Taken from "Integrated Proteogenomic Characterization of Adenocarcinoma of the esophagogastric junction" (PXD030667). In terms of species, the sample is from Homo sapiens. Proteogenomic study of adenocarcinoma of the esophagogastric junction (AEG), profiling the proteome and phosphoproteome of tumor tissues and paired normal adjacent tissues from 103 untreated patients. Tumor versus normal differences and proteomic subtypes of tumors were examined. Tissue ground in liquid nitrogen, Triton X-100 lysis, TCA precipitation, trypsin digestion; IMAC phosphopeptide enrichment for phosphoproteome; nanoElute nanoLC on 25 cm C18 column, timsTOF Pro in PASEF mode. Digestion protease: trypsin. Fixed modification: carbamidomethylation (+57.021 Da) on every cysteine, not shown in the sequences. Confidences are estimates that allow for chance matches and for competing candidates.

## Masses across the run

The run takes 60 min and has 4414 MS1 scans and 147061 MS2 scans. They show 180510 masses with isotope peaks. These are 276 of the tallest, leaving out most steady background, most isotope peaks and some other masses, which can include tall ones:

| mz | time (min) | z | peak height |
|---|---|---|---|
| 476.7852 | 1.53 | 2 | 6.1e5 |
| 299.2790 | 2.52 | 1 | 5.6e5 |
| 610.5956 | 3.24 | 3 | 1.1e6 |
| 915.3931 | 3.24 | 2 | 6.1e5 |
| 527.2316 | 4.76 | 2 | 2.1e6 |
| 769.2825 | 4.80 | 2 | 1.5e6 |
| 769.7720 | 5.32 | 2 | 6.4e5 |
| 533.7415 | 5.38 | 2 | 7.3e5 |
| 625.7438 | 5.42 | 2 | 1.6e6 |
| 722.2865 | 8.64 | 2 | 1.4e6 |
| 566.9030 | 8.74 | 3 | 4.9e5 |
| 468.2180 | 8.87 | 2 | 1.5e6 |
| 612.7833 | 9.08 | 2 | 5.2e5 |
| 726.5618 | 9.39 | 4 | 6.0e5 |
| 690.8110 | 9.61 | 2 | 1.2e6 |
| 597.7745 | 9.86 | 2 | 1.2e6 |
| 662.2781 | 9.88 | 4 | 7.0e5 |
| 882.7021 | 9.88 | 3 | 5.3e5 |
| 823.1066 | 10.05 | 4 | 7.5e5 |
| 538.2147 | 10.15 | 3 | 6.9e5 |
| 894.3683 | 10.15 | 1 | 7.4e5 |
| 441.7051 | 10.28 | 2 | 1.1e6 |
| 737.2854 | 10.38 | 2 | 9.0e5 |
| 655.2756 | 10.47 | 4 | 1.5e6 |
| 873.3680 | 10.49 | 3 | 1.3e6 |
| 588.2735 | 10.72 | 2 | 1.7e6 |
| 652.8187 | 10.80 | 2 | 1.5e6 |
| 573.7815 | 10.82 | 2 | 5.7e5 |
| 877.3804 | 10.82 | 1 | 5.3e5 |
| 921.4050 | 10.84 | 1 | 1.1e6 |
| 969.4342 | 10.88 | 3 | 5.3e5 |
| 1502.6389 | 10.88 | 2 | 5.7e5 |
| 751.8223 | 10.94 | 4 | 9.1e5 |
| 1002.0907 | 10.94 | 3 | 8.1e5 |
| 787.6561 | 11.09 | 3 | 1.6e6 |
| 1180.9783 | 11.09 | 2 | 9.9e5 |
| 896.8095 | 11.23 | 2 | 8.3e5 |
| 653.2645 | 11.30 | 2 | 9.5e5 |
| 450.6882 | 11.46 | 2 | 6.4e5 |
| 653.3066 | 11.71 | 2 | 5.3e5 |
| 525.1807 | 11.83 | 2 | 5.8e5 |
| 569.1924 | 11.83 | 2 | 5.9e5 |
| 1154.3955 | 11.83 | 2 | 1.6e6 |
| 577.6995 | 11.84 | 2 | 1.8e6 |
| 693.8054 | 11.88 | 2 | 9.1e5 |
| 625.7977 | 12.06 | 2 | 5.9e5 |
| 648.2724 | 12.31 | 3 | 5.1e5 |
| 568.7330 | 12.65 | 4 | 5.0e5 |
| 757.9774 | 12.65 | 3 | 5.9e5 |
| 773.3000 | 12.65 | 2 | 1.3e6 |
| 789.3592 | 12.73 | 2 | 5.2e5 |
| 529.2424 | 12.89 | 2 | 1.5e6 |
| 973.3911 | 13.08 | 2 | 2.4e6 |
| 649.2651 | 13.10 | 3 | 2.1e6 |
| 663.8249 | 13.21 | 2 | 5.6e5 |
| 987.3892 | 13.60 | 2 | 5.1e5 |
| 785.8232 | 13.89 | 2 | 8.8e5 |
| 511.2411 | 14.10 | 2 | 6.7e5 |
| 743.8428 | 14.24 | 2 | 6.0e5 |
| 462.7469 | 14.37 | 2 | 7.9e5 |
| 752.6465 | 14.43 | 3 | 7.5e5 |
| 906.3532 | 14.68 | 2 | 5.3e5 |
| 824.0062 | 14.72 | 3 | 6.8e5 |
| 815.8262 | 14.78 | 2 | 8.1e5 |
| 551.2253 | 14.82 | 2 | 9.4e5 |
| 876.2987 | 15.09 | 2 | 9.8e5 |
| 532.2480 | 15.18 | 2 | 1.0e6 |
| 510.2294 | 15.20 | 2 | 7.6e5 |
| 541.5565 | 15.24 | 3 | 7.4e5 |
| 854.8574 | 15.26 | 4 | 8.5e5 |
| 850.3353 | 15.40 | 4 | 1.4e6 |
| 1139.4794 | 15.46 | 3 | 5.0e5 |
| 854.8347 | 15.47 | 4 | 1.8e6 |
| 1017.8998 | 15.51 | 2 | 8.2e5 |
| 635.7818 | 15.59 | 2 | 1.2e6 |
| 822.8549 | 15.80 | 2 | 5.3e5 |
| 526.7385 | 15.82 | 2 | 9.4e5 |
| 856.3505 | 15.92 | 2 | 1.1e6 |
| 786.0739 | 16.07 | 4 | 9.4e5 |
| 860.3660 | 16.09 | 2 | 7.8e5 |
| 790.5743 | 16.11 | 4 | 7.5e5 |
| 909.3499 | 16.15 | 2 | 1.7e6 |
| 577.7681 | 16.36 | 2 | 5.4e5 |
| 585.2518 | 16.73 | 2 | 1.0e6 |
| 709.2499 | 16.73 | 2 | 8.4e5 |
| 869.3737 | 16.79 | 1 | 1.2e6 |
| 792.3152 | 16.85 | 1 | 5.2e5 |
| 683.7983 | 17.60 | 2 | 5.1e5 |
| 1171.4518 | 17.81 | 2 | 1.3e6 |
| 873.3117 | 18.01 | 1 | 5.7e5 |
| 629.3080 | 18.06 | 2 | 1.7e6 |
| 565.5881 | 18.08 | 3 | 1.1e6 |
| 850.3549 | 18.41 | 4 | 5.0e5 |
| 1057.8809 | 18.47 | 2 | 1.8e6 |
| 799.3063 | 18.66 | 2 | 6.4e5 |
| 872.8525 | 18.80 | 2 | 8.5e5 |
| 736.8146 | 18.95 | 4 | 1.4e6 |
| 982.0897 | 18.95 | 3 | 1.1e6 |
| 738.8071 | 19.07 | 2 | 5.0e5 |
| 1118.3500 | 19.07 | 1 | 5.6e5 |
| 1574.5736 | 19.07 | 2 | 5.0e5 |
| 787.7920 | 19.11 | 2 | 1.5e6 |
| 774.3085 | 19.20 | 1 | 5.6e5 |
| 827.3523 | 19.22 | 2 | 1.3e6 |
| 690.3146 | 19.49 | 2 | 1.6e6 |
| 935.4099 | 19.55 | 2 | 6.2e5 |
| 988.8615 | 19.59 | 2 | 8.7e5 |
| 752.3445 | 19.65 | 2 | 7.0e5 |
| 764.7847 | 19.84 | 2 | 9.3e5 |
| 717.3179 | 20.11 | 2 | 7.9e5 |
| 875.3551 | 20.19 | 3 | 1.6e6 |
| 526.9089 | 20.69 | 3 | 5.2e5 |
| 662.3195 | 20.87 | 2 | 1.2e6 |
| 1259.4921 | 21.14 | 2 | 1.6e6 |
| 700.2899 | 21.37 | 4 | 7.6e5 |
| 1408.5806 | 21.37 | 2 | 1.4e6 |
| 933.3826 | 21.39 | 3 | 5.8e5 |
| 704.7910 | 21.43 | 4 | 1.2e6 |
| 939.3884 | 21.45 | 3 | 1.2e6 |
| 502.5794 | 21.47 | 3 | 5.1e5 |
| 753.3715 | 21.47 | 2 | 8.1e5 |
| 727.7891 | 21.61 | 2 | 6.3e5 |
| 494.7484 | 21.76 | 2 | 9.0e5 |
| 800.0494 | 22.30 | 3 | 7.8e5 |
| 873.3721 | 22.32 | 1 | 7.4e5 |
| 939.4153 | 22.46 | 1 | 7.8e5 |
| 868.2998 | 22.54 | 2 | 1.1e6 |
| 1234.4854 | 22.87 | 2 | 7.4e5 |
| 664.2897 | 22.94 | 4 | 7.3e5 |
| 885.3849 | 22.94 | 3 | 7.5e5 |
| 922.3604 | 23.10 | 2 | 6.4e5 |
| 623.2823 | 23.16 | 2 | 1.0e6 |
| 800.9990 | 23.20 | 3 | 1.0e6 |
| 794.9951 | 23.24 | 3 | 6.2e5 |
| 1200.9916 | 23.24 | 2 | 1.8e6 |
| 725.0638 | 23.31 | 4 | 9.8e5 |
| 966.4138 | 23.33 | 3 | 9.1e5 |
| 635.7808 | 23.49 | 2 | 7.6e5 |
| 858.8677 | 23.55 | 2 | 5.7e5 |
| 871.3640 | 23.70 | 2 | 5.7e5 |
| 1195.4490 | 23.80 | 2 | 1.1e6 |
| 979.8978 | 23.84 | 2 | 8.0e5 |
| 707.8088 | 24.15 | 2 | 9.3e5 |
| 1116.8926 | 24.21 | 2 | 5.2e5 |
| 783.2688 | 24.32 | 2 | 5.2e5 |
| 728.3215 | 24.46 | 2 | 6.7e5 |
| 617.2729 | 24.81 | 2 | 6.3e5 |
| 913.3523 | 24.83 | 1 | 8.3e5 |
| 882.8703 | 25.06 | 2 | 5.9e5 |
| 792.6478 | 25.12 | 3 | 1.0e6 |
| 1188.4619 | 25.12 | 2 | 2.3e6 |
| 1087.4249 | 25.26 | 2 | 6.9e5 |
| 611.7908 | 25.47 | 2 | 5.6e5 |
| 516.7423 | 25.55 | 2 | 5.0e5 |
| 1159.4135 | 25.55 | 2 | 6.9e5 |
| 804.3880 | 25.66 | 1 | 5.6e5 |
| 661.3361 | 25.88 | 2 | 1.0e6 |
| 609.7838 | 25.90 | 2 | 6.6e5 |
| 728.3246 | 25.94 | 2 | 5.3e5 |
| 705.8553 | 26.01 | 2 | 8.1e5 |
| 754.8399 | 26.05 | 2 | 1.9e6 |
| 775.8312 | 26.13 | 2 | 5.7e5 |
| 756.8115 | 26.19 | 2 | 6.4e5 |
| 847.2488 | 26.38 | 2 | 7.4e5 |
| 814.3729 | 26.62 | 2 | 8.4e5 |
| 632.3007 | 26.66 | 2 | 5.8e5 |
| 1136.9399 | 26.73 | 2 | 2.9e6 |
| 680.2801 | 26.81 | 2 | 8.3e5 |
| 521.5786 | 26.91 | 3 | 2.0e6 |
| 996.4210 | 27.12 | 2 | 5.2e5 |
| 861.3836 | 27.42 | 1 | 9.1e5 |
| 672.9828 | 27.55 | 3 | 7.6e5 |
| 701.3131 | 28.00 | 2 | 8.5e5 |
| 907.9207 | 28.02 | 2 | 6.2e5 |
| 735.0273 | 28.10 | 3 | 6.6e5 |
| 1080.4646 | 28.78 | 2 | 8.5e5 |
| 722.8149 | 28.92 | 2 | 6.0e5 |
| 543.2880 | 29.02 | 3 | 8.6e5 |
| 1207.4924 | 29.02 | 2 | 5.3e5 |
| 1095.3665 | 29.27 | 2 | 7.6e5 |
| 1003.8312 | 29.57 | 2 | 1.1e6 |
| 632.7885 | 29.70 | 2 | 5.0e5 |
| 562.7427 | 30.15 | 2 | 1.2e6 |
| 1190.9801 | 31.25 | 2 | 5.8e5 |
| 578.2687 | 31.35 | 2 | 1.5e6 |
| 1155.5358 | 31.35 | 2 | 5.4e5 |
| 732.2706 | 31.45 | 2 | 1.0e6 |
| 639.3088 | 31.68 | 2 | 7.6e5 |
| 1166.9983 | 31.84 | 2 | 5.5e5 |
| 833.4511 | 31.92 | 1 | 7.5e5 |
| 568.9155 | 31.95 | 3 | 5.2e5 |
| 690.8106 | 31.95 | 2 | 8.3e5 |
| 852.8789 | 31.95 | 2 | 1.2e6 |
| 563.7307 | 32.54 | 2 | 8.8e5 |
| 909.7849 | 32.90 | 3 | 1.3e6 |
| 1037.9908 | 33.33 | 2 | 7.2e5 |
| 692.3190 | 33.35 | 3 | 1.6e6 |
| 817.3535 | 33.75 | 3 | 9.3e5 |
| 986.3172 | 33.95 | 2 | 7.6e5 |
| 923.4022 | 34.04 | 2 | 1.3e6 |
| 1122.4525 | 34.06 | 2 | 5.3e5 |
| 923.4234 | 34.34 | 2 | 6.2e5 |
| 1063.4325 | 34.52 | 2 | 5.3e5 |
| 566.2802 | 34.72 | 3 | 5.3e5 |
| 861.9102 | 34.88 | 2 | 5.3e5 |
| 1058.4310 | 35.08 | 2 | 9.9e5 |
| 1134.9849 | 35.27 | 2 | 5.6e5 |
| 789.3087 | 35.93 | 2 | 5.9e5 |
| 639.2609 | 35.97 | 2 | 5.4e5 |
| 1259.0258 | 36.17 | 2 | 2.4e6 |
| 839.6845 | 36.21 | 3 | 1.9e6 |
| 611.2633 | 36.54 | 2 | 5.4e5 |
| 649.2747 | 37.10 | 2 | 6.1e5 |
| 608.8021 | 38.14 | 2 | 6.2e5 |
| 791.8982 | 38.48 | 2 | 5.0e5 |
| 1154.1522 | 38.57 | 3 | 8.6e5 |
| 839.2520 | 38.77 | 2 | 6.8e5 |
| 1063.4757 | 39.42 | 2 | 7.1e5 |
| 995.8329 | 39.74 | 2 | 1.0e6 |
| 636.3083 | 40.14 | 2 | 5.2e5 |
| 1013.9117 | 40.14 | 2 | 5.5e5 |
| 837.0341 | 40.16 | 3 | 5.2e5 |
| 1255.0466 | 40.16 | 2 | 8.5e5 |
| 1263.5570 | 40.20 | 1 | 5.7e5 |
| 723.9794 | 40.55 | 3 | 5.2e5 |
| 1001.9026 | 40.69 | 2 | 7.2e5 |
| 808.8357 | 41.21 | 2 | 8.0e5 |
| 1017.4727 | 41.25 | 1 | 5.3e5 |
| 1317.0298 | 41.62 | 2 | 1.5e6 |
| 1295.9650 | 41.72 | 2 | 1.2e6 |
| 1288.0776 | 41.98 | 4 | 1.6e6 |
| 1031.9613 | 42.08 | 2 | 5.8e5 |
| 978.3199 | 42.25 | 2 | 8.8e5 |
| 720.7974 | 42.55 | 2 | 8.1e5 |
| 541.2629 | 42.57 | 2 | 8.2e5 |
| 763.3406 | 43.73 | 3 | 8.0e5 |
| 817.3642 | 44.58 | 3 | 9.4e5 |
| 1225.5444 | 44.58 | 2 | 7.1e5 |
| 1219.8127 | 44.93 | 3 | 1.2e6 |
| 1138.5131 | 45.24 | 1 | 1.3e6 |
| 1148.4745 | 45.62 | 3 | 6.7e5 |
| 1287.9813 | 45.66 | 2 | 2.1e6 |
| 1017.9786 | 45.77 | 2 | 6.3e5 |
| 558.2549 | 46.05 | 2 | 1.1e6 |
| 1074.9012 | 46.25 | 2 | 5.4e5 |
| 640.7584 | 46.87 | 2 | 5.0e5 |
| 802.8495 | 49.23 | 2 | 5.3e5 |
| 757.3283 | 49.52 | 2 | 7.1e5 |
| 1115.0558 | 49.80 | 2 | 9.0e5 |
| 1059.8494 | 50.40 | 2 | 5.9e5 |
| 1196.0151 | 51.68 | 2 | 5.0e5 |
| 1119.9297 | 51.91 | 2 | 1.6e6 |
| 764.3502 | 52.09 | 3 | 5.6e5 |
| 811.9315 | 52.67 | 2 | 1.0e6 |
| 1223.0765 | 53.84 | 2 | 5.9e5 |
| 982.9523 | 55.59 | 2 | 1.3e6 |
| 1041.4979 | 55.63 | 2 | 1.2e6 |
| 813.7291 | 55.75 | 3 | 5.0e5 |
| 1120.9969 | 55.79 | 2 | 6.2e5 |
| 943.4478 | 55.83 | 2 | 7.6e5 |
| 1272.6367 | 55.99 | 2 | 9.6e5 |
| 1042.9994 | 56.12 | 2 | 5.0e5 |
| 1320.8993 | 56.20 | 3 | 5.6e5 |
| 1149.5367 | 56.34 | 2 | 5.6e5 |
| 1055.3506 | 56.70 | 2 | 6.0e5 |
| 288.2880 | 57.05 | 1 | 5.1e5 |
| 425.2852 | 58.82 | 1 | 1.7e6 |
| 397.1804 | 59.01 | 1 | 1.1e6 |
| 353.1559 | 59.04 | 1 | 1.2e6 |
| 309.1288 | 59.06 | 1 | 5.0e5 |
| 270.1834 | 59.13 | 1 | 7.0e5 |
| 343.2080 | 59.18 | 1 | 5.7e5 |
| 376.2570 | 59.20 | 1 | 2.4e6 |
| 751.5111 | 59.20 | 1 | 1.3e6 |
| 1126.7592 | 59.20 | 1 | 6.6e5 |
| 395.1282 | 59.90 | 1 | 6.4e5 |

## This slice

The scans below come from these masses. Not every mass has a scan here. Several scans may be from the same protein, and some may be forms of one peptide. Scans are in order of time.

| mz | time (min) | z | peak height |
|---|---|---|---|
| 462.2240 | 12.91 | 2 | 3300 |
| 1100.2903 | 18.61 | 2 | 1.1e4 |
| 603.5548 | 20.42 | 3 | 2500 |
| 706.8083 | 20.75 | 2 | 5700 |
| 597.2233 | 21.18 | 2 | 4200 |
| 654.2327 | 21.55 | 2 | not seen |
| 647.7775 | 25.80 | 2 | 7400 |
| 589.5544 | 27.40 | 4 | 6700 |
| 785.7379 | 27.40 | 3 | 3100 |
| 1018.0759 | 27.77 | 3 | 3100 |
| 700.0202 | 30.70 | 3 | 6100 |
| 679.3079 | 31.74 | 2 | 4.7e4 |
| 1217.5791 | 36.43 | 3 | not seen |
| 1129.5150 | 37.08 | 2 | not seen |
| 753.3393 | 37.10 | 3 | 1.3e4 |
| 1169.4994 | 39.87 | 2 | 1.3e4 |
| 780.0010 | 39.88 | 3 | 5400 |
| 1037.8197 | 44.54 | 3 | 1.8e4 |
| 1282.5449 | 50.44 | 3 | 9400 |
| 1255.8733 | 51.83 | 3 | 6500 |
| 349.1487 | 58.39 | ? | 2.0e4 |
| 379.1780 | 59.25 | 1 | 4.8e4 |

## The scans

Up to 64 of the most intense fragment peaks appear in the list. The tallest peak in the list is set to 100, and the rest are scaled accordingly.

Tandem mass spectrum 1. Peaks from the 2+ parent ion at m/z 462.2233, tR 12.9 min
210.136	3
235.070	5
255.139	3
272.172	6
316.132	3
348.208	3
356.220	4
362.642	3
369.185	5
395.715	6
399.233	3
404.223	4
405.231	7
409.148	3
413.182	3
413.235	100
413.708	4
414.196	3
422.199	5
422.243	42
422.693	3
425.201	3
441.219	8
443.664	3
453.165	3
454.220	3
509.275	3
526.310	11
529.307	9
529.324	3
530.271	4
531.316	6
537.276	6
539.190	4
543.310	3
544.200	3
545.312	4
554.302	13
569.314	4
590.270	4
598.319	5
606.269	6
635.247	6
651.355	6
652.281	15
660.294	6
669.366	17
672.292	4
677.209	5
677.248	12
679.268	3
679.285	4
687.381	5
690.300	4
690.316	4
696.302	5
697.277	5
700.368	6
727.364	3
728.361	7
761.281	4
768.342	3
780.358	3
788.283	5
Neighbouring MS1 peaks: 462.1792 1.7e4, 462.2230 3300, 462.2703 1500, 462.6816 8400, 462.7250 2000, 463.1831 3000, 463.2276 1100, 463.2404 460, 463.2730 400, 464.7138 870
Peptide matches:
#1 RAS(+79.97)SGLPR	high, 90%
#2 RASS(+79.97)GLPR	very low, 5%
Ions assigned (top candidate):
  210.136 b2-H2O
  272.172 y2
  413.235 parent-H3PO4(2+)
  441.219 b5-H3PO4
  529.307 y5
  539.190 b5
  554.302 b6-H3PO4
  598.319 y6-H3PO4
  635.247 b6-NH3
  651.355 b7-H3PO4
  652.281 b6
  669.366 y7-H3PO4
  679.285 y6-NH3
  696.302 y6

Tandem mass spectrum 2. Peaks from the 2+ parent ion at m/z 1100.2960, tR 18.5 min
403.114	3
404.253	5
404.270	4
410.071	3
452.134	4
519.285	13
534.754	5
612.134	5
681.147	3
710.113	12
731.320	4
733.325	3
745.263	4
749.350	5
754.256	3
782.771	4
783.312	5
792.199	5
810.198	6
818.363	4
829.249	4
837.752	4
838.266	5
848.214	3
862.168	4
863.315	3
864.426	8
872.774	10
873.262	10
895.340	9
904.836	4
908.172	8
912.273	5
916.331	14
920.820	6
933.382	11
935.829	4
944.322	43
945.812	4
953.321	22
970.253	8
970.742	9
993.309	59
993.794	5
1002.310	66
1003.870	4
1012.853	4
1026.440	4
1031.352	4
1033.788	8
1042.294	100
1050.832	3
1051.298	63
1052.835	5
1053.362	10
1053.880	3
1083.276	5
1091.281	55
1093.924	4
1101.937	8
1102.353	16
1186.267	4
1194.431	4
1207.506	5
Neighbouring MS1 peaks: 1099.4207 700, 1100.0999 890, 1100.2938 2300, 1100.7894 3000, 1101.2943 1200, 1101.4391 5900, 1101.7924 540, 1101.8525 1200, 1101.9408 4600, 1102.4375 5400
Peptide matches: unassigned

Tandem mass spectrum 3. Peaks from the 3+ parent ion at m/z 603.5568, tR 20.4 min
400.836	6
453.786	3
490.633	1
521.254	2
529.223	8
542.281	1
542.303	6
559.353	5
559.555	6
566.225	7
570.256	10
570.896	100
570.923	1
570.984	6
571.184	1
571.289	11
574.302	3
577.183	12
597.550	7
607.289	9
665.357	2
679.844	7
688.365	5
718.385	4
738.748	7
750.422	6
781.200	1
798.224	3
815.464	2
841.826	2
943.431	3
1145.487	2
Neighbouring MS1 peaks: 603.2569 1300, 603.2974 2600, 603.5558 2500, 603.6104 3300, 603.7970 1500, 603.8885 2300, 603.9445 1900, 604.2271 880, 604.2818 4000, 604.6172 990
Peptide matches: unidentified

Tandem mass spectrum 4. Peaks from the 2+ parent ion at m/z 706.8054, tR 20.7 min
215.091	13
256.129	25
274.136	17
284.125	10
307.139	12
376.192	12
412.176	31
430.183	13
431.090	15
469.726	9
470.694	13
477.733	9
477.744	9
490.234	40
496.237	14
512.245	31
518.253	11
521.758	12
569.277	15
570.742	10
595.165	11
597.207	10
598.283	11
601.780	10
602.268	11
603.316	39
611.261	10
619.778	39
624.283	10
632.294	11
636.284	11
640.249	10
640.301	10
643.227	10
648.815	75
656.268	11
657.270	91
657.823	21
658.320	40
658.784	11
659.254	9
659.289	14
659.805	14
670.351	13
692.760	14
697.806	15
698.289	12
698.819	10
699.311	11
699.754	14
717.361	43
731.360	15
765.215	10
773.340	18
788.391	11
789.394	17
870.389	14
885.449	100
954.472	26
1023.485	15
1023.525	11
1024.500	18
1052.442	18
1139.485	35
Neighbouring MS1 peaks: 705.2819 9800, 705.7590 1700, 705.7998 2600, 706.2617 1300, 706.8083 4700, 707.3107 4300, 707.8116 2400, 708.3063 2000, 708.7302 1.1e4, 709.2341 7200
Peptide matches:
#1 SSVSS(+79.97)PANINNSR	very high, 99%
Ions assigned:
  256.129 b3-H2O
  274.136 b3
  376.192 y3
  430.183 b5-H3PO4
  477.744 y9-H3PO4(2+)
  490.234 y4
  598.283 b7-H3PO4
  603.316 y5
  611.261 y11-NH3(2+)
  619.778 y11(2+)
  657.823 parent-H3PO4(2+)
  697.806 parent-H2O(2+)
  698.289 parent-NH3(2+)
  717.361 y6
  788.391 y7
  885.449 y8
  954.472 y9-H3PO4
  1052.442 y9
  1139.485 y10

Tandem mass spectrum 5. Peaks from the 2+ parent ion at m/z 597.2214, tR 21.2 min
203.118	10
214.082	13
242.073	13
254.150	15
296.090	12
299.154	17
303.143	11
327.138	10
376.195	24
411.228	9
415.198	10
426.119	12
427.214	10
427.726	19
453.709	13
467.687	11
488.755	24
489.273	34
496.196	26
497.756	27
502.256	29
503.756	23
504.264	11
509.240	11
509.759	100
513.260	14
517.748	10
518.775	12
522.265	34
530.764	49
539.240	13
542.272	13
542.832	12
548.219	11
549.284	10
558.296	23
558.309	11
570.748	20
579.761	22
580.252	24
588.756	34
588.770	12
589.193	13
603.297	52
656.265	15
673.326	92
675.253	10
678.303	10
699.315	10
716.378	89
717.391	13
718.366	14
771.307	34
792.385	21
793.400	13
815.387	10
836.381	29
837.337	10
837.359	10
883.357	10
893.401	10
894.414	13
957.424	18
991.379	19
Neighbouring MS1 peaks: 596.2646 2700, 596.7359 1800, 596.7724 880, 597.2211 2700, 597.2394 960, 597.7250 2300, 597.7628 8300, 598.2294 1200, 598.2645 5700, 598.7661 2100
Peptide matches:
#1 DSGYDS(+79.97)LSNR	high, 95%
Ions assigned:
  242.073 b3-H2O
  376.195 y3
  467.687 y7(2+)
  489.273 y4
  496.196 y8(2+)
  558.296 y5-H3PO4
  656.265 y5
  673.326 y6-H3PO4
  771.307 y6
  836.381 y7-H3PO4
  893.401 y8-H3PO4
  991.379 y8

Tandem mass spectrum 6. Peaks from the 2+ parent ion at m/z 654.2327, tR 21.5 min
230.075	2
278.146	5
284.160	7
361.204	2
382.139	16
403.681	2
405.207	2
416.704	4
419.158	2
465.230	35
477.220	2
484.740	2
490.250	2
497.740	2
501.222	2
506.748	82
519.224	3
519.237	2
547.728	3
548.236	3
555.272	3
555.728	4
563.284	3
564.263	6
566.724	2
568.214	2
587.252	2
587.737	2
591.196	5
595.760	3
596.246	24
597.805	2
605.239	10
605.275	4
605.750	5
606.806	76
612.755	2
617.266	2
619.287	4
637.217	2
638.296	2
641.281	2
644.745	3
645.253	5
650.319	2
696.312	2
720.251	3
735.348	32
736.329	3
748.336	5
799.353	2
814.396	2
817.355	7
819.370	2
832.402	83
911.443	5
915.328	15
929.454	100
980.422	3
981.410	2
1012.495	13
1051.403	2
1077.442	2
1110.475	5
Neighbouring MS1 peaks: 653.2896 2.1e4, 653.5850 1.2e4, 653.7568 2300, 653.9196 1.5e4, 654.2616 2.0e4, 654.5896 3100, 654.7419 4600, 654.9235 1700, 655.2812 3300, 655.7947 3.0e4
Peptide matches:
#1 DGGYS(+79.97)EEEDVK	high, 90%
Ions assigned:
  230.075 b3
  361.204 y3
  490.250 y4
  519.224 y9-H3PO4(2+)
  547.728 y10-H3PO4(2+)
  568.214 y9(2+)
  591.196 b6-H3PO4
  605.239 parent-H3PO4(2+)
  619.287 y5
  720.251 b7-H3PO4
  748.336 y6
  817.355 y7-H3PO4
  915.328 y7
  980.422 y8-H3PO4

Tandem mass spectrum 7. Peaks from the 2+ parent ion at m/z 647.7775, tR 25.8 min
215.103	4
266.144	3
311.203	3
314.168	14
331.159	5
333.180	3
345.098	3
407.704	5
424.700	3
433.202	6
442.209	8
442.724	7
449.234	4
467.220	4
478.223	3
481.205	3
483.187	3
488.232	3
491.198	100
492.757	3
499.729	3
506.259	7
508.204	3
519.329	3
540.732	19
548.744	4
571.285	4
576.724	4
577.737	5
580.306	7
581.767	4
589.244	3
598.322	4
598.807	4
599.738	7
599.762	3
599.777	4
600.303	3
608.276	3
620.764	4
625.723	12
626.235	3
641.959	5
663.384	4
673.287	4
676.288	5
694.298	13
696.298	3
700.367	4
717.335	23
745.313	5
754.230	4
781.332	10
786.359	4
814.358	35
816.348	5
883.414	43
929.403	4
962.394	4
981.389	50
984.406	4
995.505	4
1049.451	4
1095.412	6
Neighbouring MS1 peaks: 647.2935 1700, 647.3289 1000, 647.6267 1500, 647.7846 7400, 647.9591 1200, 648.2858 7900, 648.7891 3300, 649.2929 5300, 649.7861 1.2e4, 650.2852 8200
Peptide matches:
#1 DVVPS(+79.97)PDTQEK	high, 90%
Ions assigned:
  215.103 b2
  314.168 b3
  442.209 y8-H3PO4(2+)
  488.232 y4-NH3
  491.198 y8(2+)
  540.732 y9(2+)
  717.335 y6
  786.359 y7-H3PO4
  883.414 y8-H3PO4
  981.389 y8

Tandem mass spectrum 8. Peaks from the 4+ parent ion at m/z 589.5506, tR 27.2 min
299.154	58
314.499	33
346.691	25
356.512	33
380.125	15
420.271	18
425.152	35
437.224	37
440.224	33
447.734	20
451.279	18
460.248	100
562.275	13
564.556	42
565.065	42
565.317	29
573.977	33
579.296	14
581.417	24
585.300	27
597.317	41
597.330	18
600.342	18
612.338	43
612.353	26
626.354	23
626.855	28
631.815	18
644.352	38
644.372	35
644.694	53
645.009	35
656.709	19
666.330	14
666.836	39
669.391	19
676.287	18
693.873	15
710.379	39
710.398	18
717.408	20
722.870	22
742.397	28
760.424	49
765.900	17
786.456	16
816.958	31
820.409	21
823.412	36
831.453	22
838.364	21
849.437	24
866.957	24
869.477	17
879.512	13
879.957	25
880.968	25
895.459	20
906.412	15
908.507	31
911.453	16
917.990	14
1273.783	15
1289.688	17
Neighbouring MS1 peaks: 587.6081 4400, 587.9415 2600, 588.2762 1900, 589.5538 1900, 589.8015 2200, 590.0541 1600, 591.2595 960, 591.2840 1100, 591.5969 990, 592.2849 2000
Peptide matches:
#1 TRS(+79.97)PPPRPPPPAINSLHTSPR	moderate, 75%
#2 T(+79.97)RSPPPRPPPPAINSLHTSPR	very low, 15%
Ions assigned (top candidate):
  299.154 y5(2+)
  346.691 y6-H2O(2+)
  425.152 b3
  460.248 y4
  565.065 parent-H3PO4(4+)
  565.317 parent-H3PO4(4+) isotope
  579.296 y5-H2O
  585.300 parent-NH3(4+)
  597.317 y5
  644.352 y18(3+)
  666.330 b12(2+)
  693.873 y13(2+)
  710.398 y6
  722.870 b13(2+)
  742.397 y14(2+)
  823.412 b15(2+)
  879.957 b16(2+)
  908.507 y17-H2O(2+)
  911.453 y8
  1289.688 y12

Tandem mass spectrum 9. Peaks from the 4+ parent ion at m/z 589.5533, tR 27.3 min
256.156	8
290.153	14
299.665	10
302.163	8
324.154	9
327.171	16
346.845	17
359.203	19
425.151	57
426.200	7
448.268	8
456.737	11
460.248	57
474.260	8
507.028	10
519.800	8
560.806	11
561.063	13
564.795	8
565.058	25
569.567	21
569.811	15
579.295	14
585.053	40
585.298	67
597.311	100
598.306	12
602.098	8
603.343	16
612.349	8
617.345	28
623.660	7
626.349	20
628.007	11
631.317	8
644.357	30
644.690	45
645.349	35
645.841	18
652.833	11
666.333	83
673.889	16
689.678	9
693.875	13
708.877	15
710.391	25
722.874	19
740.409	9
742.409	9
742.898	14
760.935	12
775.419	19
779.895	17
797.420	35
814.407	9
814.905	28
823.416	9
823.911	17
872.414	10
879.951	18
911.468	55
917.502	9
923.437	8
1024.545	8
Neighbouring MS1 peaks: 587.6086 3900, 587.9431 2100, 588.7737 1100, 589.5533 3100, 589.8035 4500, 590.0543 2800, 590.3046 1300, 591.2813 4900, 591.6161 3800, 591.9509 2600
Peptide matches:
#1 TRS(+79.97)PPPRPPPPAINSLHTSPR	high, 85%
#2 T(+79.97)RSPPPRPPPPAINSLHTSPR	very low, 10%
Ions assigned (top candidate):
  290.153 y5-H2O(2+)
  359.203 y3
  425.151 b3
  448.268 int. PPPR
  460.248 y4
  565.058 parent-H3PO4(4+)
  579.295 y5-H2O
  585.053 parent-H2O(4+)
  585.298 parent-NH3(4+)
  597.311 y5
  617.345 b12-H3PO4(2+)
  644.357 y18(3+)
  644.690 y18(3+) isotope
  645.349 y12(2+)
  666.333 b12(2+)
  673.889 b13-H3PO4(2+)
  693.875 y13(2+)
  710.391 y6
  722.874 b13(2+)
  742.409 y14(2+)
  779.895 b14(2+)
  797.420 y7
  814.407 b15-H2O(2+)
  814.905 b15-NH3(2+)
  823.416 b15(2+)
  823.911 b15(2+) isotope
  872.414 b7
  879.951 b16(2+)
  911.468 y8
  917.502 y17(2+)
  1024.545 y9

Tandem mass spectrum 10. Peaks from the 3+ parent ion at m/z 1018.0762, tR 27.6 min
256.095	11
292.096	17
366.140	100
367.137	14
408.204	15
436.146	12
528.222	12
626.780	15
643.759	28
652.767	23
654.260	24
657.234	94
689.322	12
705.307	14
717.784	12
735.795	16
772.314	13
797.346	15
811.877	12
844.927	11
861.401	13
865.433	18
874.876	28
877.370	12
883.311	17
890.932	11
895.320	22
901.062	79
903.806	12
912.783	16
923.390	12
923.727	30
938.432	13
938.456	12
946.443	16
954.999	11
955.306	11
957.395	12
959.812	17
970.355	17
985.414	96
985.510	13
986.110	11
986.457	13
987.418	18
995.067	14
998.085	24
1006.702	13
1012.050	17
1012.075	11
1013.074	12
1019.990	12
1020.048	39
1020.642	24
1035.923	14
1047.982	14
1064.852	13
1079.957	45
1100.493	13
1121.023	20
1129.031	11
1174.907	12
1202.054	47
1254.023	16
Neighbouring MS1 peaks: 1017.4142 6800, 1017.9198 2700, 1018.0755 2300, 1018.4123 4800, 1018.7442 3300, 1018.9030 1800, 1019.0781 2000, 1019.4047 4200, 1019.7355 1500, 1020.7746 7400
Peptide matches:
#1 ADS(+79.97)PPPSYPTQQAEQAPNTCECHVCK	very low, 35%
#2 ADSPPPS(+79.97)YPTQQAEQAPNTCECHVCK	very low, 10%
#3 ADSPPPSYPTQQAEQAPNT(+79.97)CECHVCK	very low, 10%
Ions assigned (top candidate):
  256.095 b3-H3PO4
  643.759 y10-H2O(2+)
  652.767 y10(2+)
  797.346 b8-H3PO4
  895.320 b8
  985.414 parent-H3PO4(3+)
  1012.075 parent-H2O(3+)

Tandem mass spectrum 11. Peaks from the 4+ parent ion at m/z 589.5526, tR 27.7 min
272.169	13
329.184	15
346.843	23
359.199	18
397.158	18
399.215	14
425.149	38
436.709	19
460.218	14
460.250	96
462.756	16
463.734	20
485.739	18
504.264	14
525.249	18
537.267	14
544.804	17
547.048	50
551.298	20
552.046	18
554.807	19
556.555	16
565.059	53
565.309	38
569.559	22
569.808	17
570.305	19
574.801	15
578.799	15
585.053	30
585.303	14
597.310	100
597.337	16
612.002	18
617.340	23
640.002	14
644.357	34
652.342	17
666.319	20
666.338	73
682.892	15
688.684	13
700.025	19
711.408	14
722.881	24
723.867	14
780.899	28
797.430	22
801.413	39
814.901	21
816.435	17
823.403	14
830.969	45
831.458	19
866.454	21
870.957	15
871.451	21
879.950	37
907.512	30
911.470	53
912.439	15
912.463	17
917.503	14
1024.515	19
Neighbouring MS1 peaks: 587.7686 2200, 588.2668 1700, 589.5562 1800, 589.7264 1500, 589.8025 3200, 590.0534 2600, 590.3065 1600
The same precursor as scan 9 and at about the same time. The peaks in common include that scan's b16(2+), y3, y4, y5, y7, y8, y17(2+) and y18(3+).
Peptide matches:
#1 TRS(+79.97)PPPRPPPPAINSLHTSPR	moderate, 80%
#2 T(+79.97)RSPPPRPPPPAINSLHTSPR	very low, 15%
Ions assigned (top candidate):
  272.169 y2
  359.199 y3
  397.158 a3
  399.215 y7(2+)
  425.149 b3
  436.709 b7(2+)
  460.250 y4
  504.264 y9-NH3(2+)
  525.249 b9-NH3(2+)
  565.059 parent-H3PO4(4+)
  565.309 parent-H3PO4(4+) isotope
  585.053 parent-H2O(4+)
  585.303 parent-NH3(4+)
  597.310 y5
  612.002 y17(3+)
  617.340 b12-H3PO4(2+)
  644.357 y18(3+)
  666.338 b12(2+)
  700.025 y19(3+)
  722.881 b13(2+)
  797.430 y7
  814.901 b15-NH3(2+)
  823.403 b15(2+)
  830.969 b16-H3PO4(2+)
  870.957 b16-H2O(2+)
  871.451 b16-NH3(2+)
  879.950 b16(2+)
  911.470 y8
  917.503 y17(2+)

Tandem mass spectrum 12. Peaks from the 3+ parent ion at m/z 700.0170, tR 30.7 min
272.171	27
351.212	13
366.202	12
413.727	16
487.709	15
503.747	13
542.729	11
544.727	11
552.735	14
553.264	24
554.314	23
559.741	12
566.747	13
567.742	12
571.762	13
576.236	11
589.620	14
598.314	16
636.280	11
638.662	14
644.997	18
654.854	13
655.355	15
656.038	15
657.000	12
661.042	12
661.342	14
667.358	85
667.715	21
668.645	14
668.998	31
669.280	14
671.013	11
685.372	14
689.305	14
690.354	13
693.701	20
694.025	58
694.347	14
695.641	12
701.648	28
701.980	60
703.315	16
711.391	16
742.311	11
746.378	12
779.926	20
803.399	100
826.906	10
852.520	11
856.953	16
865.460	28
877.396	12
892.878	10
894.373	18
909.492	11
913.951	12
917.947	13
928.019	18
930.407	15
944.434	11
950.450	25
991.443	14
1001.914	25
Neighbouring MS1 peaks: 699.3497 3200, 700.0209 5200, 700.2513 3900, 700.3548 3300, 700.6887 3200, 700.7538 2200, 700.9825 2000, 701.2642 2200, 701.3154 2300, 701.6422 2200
Peptide matches:
#1 SPPPRPPPPAINSLHTS(+79.97)PR	low, 50%
#2 LEREFAIQSQIT(+79.97)EAARR	very low, 10%
Ions assigned (top candidate):
  272.171 y2
  351.212 int. PPR
  413.727 b8(2+)
  487.709 y8-NH3(2+)
  554.314 b11(2+)
  638.662 y17(3+)
  654.854 b13(2+)
  655.355 b13(2+) isotope
  667.358 parent-H3PO4(3+)
  671.013 y18(3+)
  694.025 parent-H2O(3+)
  694.347 parent-NH3(3+)
  711.391 b14(2+)
  779.926 b15(2+)
  877.396 y7
  913.951 b17(2+)
  991.443 y8

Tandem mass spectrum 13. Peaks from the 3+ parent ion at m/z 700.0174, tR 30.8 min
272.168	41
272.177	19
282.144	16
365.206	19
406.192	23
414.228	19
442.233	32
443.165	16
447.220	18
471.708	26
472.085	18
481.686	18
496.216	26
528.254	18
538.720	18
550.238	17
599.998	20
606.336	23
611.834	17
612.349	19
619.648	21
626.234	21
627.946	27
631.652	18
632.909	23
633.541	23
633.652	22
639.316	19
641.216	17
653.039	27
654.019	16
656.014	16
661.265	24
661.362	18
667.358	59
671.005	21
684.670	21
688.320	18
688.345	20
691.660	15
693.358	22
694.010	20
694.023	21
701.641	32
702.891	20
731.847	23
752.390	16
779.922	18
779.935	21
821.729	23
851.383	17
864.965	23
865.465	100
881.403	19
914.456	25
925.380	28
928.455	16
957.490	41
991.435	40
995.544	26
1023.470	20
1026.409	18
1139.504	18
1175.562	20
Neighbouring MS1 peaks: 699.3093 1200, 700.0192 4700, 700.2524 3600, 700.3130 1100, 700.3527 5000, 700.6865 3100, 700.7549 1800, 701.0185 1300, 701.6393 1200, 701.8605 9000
Peptide matches:
#1 SPPPRPPPPAINSLHTS(+79.97)PR	high, 85%
Ions assigned:
  272.168 y2
  282.144 b3
  365.206 b7(2+)
  442.233 y4-H3PO4
  496.216 y8(2+)
  667.358 parent-H3PO4(3+)
  694.023 parent-H2O(3+)
  702.891 b14-NH3(2+)
  779.922 b15(2+)
  864.965 b17-H3PO4(2+)
  957.490 y17(2+)
  991.435 y8
  1175.562 y10

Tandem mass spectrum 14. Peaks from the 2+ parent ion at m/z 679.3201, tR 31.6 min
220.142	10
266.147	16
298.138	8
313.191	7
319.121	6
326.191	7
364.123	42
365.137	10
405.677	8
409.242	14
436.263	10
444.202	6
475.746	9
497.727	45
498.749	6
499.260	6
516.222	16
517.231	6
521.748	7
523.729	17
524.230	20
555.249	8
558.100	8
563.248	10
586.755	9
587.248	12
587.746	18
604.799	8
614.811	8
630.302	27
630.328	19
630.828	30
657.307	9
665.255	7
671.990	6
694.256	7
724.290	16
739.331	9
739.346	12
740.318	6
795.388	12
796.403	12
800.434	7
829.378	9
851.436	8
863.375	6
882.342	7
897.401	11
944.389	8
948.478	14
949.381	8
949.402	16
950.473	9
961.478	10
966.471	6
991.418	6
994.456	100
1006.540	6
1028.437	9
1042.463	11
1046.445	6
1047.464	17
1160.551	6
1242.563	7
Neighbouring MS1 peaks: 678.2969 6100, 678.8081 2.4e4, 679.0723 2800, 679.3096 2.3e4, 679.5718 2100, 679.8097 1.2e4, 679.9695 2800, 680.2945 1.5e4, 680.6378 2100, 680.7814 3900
Peptide matches:
#1 TPLPPGAPS(+79.97)PESK	moderate, 70%
#2 TPLPPGAPSPES(+79.97)K	very low, 20%
Ions assigned (top candidate):
  409.242 b4
  523.729 y10(2+)
  524.230 y10(2+) isotope
  630.328 parent-H3PO4(2+)
  724.290 y6
  800.434 b9-H3PO4
  851.436 y9-H3PO4
  948.478 y10-H3PO4
  949.402 y9
  1028.437 y10-H2O
  1046.445 y10

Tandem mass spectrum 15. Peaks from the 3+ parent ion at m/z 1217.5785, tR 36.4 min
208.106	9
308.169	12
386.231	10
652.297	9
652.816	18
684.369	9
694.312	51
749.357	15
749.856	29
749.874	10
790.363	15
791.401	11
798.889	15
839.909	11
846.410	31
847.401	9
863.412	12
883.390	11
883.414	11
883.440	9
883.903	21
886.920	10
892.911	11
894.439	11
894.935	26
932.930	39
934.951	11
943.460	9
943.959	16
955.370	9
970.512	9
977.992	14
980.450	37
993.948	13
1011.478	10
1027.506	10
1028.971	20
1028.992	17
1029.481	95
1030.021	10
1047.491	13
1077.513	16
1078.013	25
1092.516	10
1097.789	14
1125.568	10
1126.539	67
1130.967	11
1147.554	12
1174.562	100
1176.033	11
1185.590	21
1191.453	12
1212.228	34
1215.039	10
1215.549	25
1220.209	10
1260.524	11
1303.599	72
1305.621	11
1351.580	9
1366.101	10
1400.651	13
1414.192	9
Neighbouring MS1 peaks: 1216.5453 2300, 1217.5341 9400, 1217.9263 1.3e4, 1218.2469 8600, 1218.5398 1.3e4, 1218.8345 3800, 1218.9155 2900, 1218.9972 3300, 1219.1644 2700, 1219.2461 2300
Peptide matches:
#1 GIHEEQPQQQQPPPPPPPPQSPEEGTTY(+79.97)IAPAK	very low, 25%
#2 GIHEEQPQQQQPPPPPPPPQS(+79.97)PEEGTTYIAPAK	very low, 25%
#3 GIHEEQPQQQQPPPPPPPPQSPEEGT(+79.97)TYIAPAK	very low, 20%
#4 GIHEEQPQQQQPPPPPPPPQSPEEGTT(+79.97)YIAPAK	very low, 15%
Ions assigned (top candidate):
  308.169 b3
  652.297 b11(2+)
  694.312 b6
  749.357 b13(2+)
  846.410 b15(2+)
  883.414 y16(2+)
  894.935 b16(2+)
  934.951 b17-NH3(2+)
  943.460 b17(2+)
  943.959 b17(2+) isotope
  980.450 y18(2+)
  1028.992 y19(2+)
  1029.481 b9-H2O
  1047.491 b9
  1077.513 y20(2+)
  1078.013 y20(2+) isotope
  1174.562 y22(2+)
  1303.599 b11
  1400.651 b12

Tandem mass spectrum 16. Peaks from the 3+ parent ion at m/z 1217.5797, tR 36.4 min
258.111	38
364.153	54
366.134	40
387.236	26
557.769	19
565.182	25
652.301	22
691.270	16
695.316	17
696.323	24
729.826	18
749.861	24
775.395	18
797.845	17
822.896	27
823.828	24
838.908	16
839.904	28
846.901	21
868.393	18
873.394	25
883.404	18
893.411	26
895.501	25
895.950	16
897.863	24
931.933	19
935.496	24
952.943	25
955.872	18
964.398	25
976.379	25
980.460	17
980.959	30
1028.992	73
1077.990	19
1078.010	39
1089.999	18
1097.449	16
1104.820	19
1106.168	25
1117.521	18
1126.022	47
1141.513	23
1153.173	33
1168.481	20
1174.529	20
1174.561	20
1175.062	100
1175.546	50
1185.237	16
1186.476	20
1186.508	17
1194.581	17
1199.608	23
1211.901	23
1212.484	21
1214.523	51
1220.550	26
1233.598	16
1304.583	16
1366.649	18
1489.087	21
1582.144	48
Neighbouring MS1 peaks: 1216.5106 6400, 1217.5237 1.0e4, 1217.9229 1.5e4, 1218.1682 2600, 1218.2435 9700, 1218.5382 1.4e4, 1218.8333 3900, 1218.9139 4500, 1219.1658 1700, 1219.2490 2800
Peptide matches: no confident match

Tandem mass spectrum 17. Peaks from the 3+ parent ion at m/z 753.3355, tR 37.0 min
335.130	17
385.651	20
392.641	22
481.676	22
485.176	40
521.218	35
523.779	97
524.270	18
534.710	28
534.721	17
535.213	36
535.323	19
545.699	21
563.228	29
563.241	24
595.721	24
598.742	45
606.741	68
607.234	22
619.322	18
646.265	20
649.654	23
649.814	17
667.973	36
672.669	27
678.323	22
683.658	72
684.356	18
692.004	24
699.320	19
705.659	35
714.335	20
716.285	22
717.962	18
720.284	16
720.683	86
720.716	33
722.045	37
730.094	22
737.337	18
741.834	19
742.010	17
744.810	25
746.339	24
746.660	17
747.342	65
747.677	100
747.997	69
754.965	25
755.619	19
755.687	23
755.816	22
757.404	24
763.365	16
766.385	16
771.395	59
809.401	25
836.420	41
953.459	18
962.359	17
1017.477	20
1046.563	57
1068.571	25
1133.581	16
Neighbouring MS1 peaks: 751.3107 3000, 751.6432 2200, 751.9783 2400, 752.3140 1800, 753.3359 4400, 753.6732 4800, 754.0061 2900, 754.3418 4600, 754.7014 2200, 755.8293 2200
Peptide matches:
#1 S(+79.97)HSPAHASNVGSPLSSPLSSMK	very low, 30%
#2 SHS(+79.97)PAHASNVGSPLSSPLSSMK	very low, 25%
Ions assigned (top candidate):
  485.176 b9(2+)
  523.779 y10(2+)
  534.721 b10(2+)
  563.228 b11(2+)
  606.741 b12(2+)
  646.265 b13-H2O(2+)
  720.683 parent-H3PO4(3+)
  747.342 parent-H2O(3+)
  747.677 parent-NH3(3+)
  836.420 y8
  1046.563 y10
  1133.581 y11

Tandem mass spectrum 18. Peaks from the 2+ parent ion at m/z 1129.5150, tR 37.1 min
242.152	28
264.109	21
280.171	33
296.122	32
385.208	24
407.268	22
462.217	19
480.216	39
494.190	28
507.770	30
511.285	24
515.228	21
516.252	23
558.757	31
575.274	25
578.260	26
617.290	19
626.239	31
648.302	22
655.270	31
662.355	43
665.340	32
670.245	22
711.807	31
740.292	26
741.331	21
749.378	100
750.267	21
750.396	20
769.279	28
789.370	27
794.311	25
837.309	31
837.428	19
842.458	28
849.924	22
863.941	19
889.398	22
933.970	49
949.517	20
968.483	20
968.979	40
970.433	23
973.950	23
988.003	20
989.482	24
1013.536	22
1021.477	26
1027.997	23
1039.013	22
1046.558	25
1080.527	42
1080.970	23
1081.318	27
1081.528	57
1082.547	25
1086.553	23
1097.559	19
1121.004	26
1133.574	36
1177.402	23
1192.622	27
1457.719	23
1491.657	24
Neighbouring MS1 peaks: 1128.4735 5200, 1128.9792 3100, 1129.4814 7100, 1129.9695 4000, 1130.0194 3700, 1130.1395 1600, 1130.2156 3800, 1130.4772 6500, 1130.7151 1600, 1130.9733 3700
Peptide matches:
#1 S(+79.97)HSPAHASNVGSPLSSPLSSMK	low, 50%
#2 SHS(+79.97)PAHASNVGSPLSSPLSSMK	very low, 35%
Ions assigned (top candidate):
  385.208 int. SPLS
  462.217 b5-H3PO4
  655.270 b13(2+)
  662.355 y6
  711.807 b14(2+)
  749.378 y7
  750.267 b7-H2O
  837.309 b8-H2O
  849.924 y17(2+)
  933.970 y19(2+)
  949.517 y9
  968.483 y20-H2O(2+)
  968.979 y20-NH3(2+)
  970.433 b10-H3PO4
  1046.558 y10
  1080.527 parent-H3PO4(2+)
  1121.004 parent-NH3(2+)
  1133.574 y11
  1491.657 b15-H2O

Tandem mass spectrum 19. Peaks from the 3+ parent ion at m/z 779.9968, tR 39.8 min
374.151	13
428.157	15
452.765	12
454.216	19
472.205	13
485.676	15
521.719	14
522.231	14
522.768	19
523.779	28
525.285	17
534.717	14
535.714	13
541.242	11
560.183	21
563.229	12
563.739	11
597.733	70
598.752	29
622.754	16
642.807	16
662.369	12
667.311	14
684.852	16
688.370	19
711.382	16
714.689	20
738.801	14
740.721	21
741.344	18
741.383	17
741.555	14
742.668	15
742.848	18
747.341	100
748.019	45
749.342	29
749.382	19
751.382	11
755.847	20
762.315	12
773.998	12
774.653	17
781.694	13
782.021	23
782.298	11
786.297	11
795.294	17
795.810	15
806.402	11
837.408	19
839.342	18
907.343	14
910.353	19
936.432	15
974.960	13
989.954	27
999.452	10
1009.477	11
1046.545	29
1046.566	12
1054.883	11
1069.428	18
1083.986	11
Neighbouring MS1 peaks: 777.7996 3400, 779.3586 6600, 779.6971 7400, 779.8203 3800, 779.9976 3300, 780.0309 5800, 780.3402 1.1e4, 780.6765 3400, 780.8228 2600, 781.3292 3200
Peptide matches:
#1 S(+79.97)HSPAHASNVGS(+79.97)PLSSPLSSMK	low, 55%
#2 SHS(+79.97)PAHASNVGS(+79.97)PLSSPLSSMK	very low, 20%
#3 S(+79.97)HS(+79.97)PAHASNVGSPLSSPLSSMK	very low, 5%
Ions assigned (top candidate):
  428.157 b8(2+)
  523.779 y10(2+)
  534.717 b10(2+)
  560.183 b5
  563.229 b11(2+)
  597.733 b12-H3PO4(2+)
  598.752 y11-NH3(2+)
  747.341 parent-H3PO4(3+)
  749.382 y7
  773.998 parent-H2O(3+)
  786.297 b15-H2O(2+)
  795.294 b15(2+)
  1046.545 y10

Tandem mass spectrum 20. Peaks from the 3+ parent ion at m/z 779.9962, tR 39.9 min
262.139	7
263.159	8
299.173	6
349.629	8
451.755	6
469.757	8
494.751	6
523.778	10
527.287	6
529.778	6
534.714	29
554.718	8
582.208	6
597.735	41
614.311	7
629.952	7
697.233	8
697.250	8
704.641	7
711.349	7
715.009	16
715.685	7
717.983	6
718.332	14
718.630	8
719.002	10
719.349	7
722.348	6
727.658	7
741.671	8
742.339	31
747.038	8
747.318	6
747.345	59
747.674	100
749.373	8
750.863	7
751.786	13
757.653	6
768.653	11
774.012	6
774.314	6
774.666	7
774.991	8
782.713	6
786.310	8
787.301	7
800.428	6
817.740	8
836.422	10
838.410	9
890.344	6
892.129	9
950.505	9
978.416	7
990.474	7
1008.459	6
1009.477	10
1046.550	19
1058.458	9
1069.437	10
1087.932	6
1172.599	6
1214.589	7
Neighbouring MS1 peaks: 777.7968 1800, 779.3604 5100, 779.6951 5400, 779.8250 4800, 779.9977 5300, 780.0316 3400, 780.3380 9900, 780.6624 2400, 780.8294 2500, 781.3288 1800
Peptide matches:
#1 SHS(+79.97)PAHASNVGS(+79.97)PLSSPLSSMK	low, 60%
#2 S(+79.97)HSPAHASNVGS(+79.97)PLSSPLSSMK	very low, 20%
#3 SHSPAHAS(+79.97)NVGS(+79.97)PLSSPLSSMK	very low, 5%
Ions assigned (top candidate):
  523.778 y10(2+)
  534.714 b10(2+)
  554.718 b11-NH3(2+)
  597.735 b12-H3PO4(2+)
  697.250 b6
  742.339 y14(2+)
  747.345 parent-H3PO4(3+)
  747.674 parent-H3PO4(3+) isotope
  749.373 y7
  751.786 b14(2+)
  774.012 parent-H2O(3+)
  774.314 parent-NH3(3+)
  786.310 b15-H2O(2+)
  836.422 y8
  978.416 b19-H2O(2+)
  1008.459 y20-H3PO4(2+)
  1046.550 y10
  1087.932 b21-NH3(2+)
  1172.599 y12-H3PO4

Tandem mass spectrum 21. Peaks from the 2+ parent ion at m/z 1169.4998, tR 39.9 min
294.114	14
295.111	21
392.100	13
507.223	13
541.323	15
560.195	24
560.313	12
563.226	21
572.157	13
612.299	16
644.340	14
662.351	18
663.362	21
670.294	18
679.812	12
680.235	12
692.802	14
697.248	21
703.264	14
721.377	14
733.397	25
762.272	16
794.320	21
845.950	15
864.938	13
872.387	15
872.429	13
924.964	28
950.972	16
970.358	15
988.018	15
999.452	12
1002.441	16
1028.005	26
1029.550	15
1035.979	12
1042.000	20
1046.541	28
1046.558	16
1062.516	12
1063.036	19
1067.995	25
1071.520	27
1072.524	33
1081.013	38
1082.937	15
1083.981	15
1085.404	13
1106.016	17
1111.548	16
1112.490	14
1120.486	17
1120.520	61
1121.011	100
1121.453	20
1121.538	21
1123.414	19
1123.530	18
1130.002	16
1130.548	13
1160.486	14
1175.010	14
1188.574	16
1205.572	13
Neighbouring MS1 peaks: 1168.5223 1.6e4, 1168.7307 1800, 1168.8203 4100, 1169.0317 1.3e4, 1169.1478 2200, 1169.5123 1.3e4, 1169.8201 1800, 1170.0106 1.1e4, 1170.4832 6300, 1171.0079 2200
Peptide matches:
#1 S(+79.97)HSPAHASNVGS(+79.97)PLSSPLSSMK	low, 60%
#2 S(+79.97)HSPAHAS(+79.97)NVGSPLSSPLSSMK	very low, 15%
#3 SHS(+79.97)PAHASNVGS(+79.97)PLSSPLSSMK	very low, 5%
Ions assigned (top candidate):
  294.114 b3-H3PO4
  392.100 b3
  560.195 b5
  563.226 b11(2+)
  644.340 y6-H2O
  662.351 y6
  670.294 b7-H3PO4
  697.248 b6
  924.964 y19-H3PO4(2+)
  1046.558 y10
  1120.520 parent-H3PO4(2+)
  1160.486 parent-H2O(2+)

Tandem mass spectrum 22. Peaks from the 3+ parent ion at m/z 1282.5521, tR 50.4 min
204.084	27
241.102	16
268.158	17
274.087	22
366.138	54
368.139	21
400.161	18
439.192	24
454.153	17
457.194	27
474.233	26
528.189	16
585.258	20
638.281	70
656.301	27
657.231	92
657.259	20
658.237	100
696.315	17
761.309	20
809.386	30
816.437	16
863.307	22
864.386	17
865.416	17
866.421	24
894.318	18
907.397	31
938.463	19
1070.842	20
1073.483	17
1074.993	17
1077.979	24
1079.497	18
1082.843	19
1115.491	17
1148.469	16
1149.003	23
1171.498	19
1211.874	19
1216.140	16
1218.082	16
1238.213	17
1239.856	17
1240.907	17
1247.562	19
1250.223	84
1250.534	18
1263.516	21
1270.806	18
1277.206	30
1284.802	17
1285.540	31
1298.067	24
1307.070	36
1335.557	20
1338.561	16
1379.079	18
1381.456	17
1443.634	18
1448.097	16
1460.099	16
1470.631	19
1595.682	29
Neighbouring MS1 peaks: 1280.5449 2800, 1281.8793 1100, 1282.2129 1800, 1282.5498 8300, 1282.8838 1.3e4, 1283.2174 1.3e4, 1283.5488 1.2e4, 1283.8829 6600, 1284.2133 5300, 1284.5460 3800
Peptide matches:
#1 EQAQQAGLDDEVPHGQESDLFSETSS(+79.97)VVSGSEMSGK	very low, 20%
#2 EQAQQAGLDDEVPHGQESDLFSETS(+79.97)SVVSGSEMSGK	very low, 10%
#3 EQAQQAGLDDEVPHGQESDLFSETSSVVS(+79.97)GSEMSGK	very low, 10%
#4 EQAQQAGLDDEVPHGQESDLFSETSSVVSGS(+79.97)EMSGK	very low, 5%
Ions assigned (top candidate):
  439.192 b4-H2O
  585.258 b5
  638.281 y6
  656.301 b6
  809.386 b8-NH3
  864.386 y9-NH3
  1115.491 y22-H3PO4(2+)
  1298.067 b24-NH3(2+)
  1335.557 y13
  1595.682 y30(2+)

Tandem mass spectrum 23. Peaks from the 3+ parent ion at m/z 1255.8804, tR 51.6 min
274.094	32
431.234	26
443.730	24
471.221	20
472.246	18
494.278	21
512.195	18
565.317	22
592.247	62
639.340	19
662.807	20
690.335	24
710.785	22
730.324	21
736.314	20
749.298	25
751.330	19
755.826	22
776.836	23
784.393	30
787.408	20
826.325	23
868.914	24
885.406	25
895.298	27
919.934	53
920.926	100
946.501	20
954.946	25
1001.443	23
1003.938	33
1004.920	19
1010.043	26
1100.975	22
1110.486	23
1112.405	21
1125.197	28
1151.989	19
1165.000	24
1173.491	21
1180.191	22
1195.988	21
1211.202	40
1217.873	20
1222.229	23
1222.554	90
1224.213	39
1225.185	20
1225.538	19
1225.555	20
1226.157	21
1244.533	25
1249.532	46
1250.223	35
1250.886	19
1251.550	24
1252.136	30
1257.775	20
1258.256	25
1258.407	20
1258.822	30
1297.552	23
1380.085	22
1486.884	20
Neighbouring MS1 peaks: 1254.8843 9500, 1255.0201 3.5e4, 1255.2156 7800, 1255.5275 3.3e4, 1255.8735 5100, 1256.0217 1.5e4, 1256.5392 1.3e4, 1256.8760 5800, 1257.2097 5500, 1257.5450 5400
Peptide matches: unknown

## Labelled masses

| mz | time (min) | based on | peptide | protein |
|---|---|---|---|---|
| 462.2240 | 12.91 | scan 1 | RAS(+79.97)SGLPR (site uncertain) | STOML2 |
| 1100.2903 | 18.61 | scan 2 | unknown | - |
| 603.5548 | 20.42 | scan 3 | unknown | - |
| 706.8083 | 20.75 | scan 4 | SSVSS(+79.97)PANINNSR | NR3C2 |
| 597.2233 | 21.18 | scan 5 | DSGYDS(+79.97)LSNR | RIN2 |
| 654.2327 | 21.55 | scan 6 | DGGYS(+79.97)EEEDVK | RIN2 |
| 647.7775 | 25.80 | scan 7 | DVVPS(+79.97)PDTQEK | NR3C2 |
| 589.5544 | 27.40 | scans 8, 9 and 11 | TRS(+79.97)PPPRPPPPAINSLHTSPR (site uncertain) | RIN2 |
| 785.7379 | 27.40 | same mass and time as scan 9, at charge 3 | TRS(+79.97)PPPRPPPPAINSLHTSPR (site uncertain) | RIN2 |
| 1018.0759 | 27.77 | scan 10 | ADS(+79.97)PPPSYPTQQAEQAPNTCECHVCK (only a guess) | FAM193A, if the peptide is right |
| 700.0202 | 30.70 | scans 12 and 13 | SPPPRPPPPAINSLHTS(+79.97)PR | RIN2 |
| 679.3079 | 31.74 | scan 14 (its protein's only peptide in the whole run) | TPLPPGAPS(+79.97)PESK (site uncertain) | SIGLEC10 (rests on one peptide) |
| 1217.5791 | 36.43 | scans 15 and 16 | GIHEEQPQQQQPPPPPPPPQSPEEGTTY(+79.97)IAPAK (site uncertain) | NR3C2 |
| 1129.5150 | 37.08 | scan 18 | S(+79.97)HSPAHASNVGSPLSSPLSSMK (site uncertain) | NR3C2 |
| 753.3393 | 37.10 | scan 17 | S(+79.97)HSPAHASNVGSPLSSPLSSMK (only a guess) | NR3C2, if the peptide is right |
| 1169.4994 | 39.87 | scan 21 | S(+79.97)HSPAHASNVGS(+79.97)PLSSPLSSMK (uncertain) | NR3C2, if the peptide is right |
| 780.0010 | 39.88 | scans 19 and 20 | SHS(+79.97)PAHASNVGS(+79.97)PLSSPLSSMK (site uncertain) | NR3C2 |
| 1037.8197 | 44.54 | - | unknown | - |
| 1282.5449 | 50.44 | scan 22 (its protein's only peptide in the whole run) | EQAQQAGLDDEVPHGQESDLFSETSS(+79.97)VVSGSEMSGK (only a guess) | ELP1, if the peptide is right (rests on one peptide) |
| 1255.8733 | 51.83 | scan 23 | unknown | - |
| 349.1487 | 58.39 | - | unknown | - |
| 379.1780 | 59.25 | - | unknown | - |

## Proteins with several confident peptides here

- Scans 4, 7, 15, 18, 19 and 20: 4 peptides of Mineralocorticoid receptor (NR3C2, P08235). These scans cover residues 248-269, 295-307, 357-367 and 683-715 of its 984 residues. Scans 17 and 21 may belong here too.
- Scans 5, 6, 8, 9, 11 and 13: 4 peptides of Ras and Rab interactor 2 (RIN2, Q8WYP3). These scans cover residues 59-69, 74-83 and 304-324 of its 895 residues. Scan 12 may belong here too.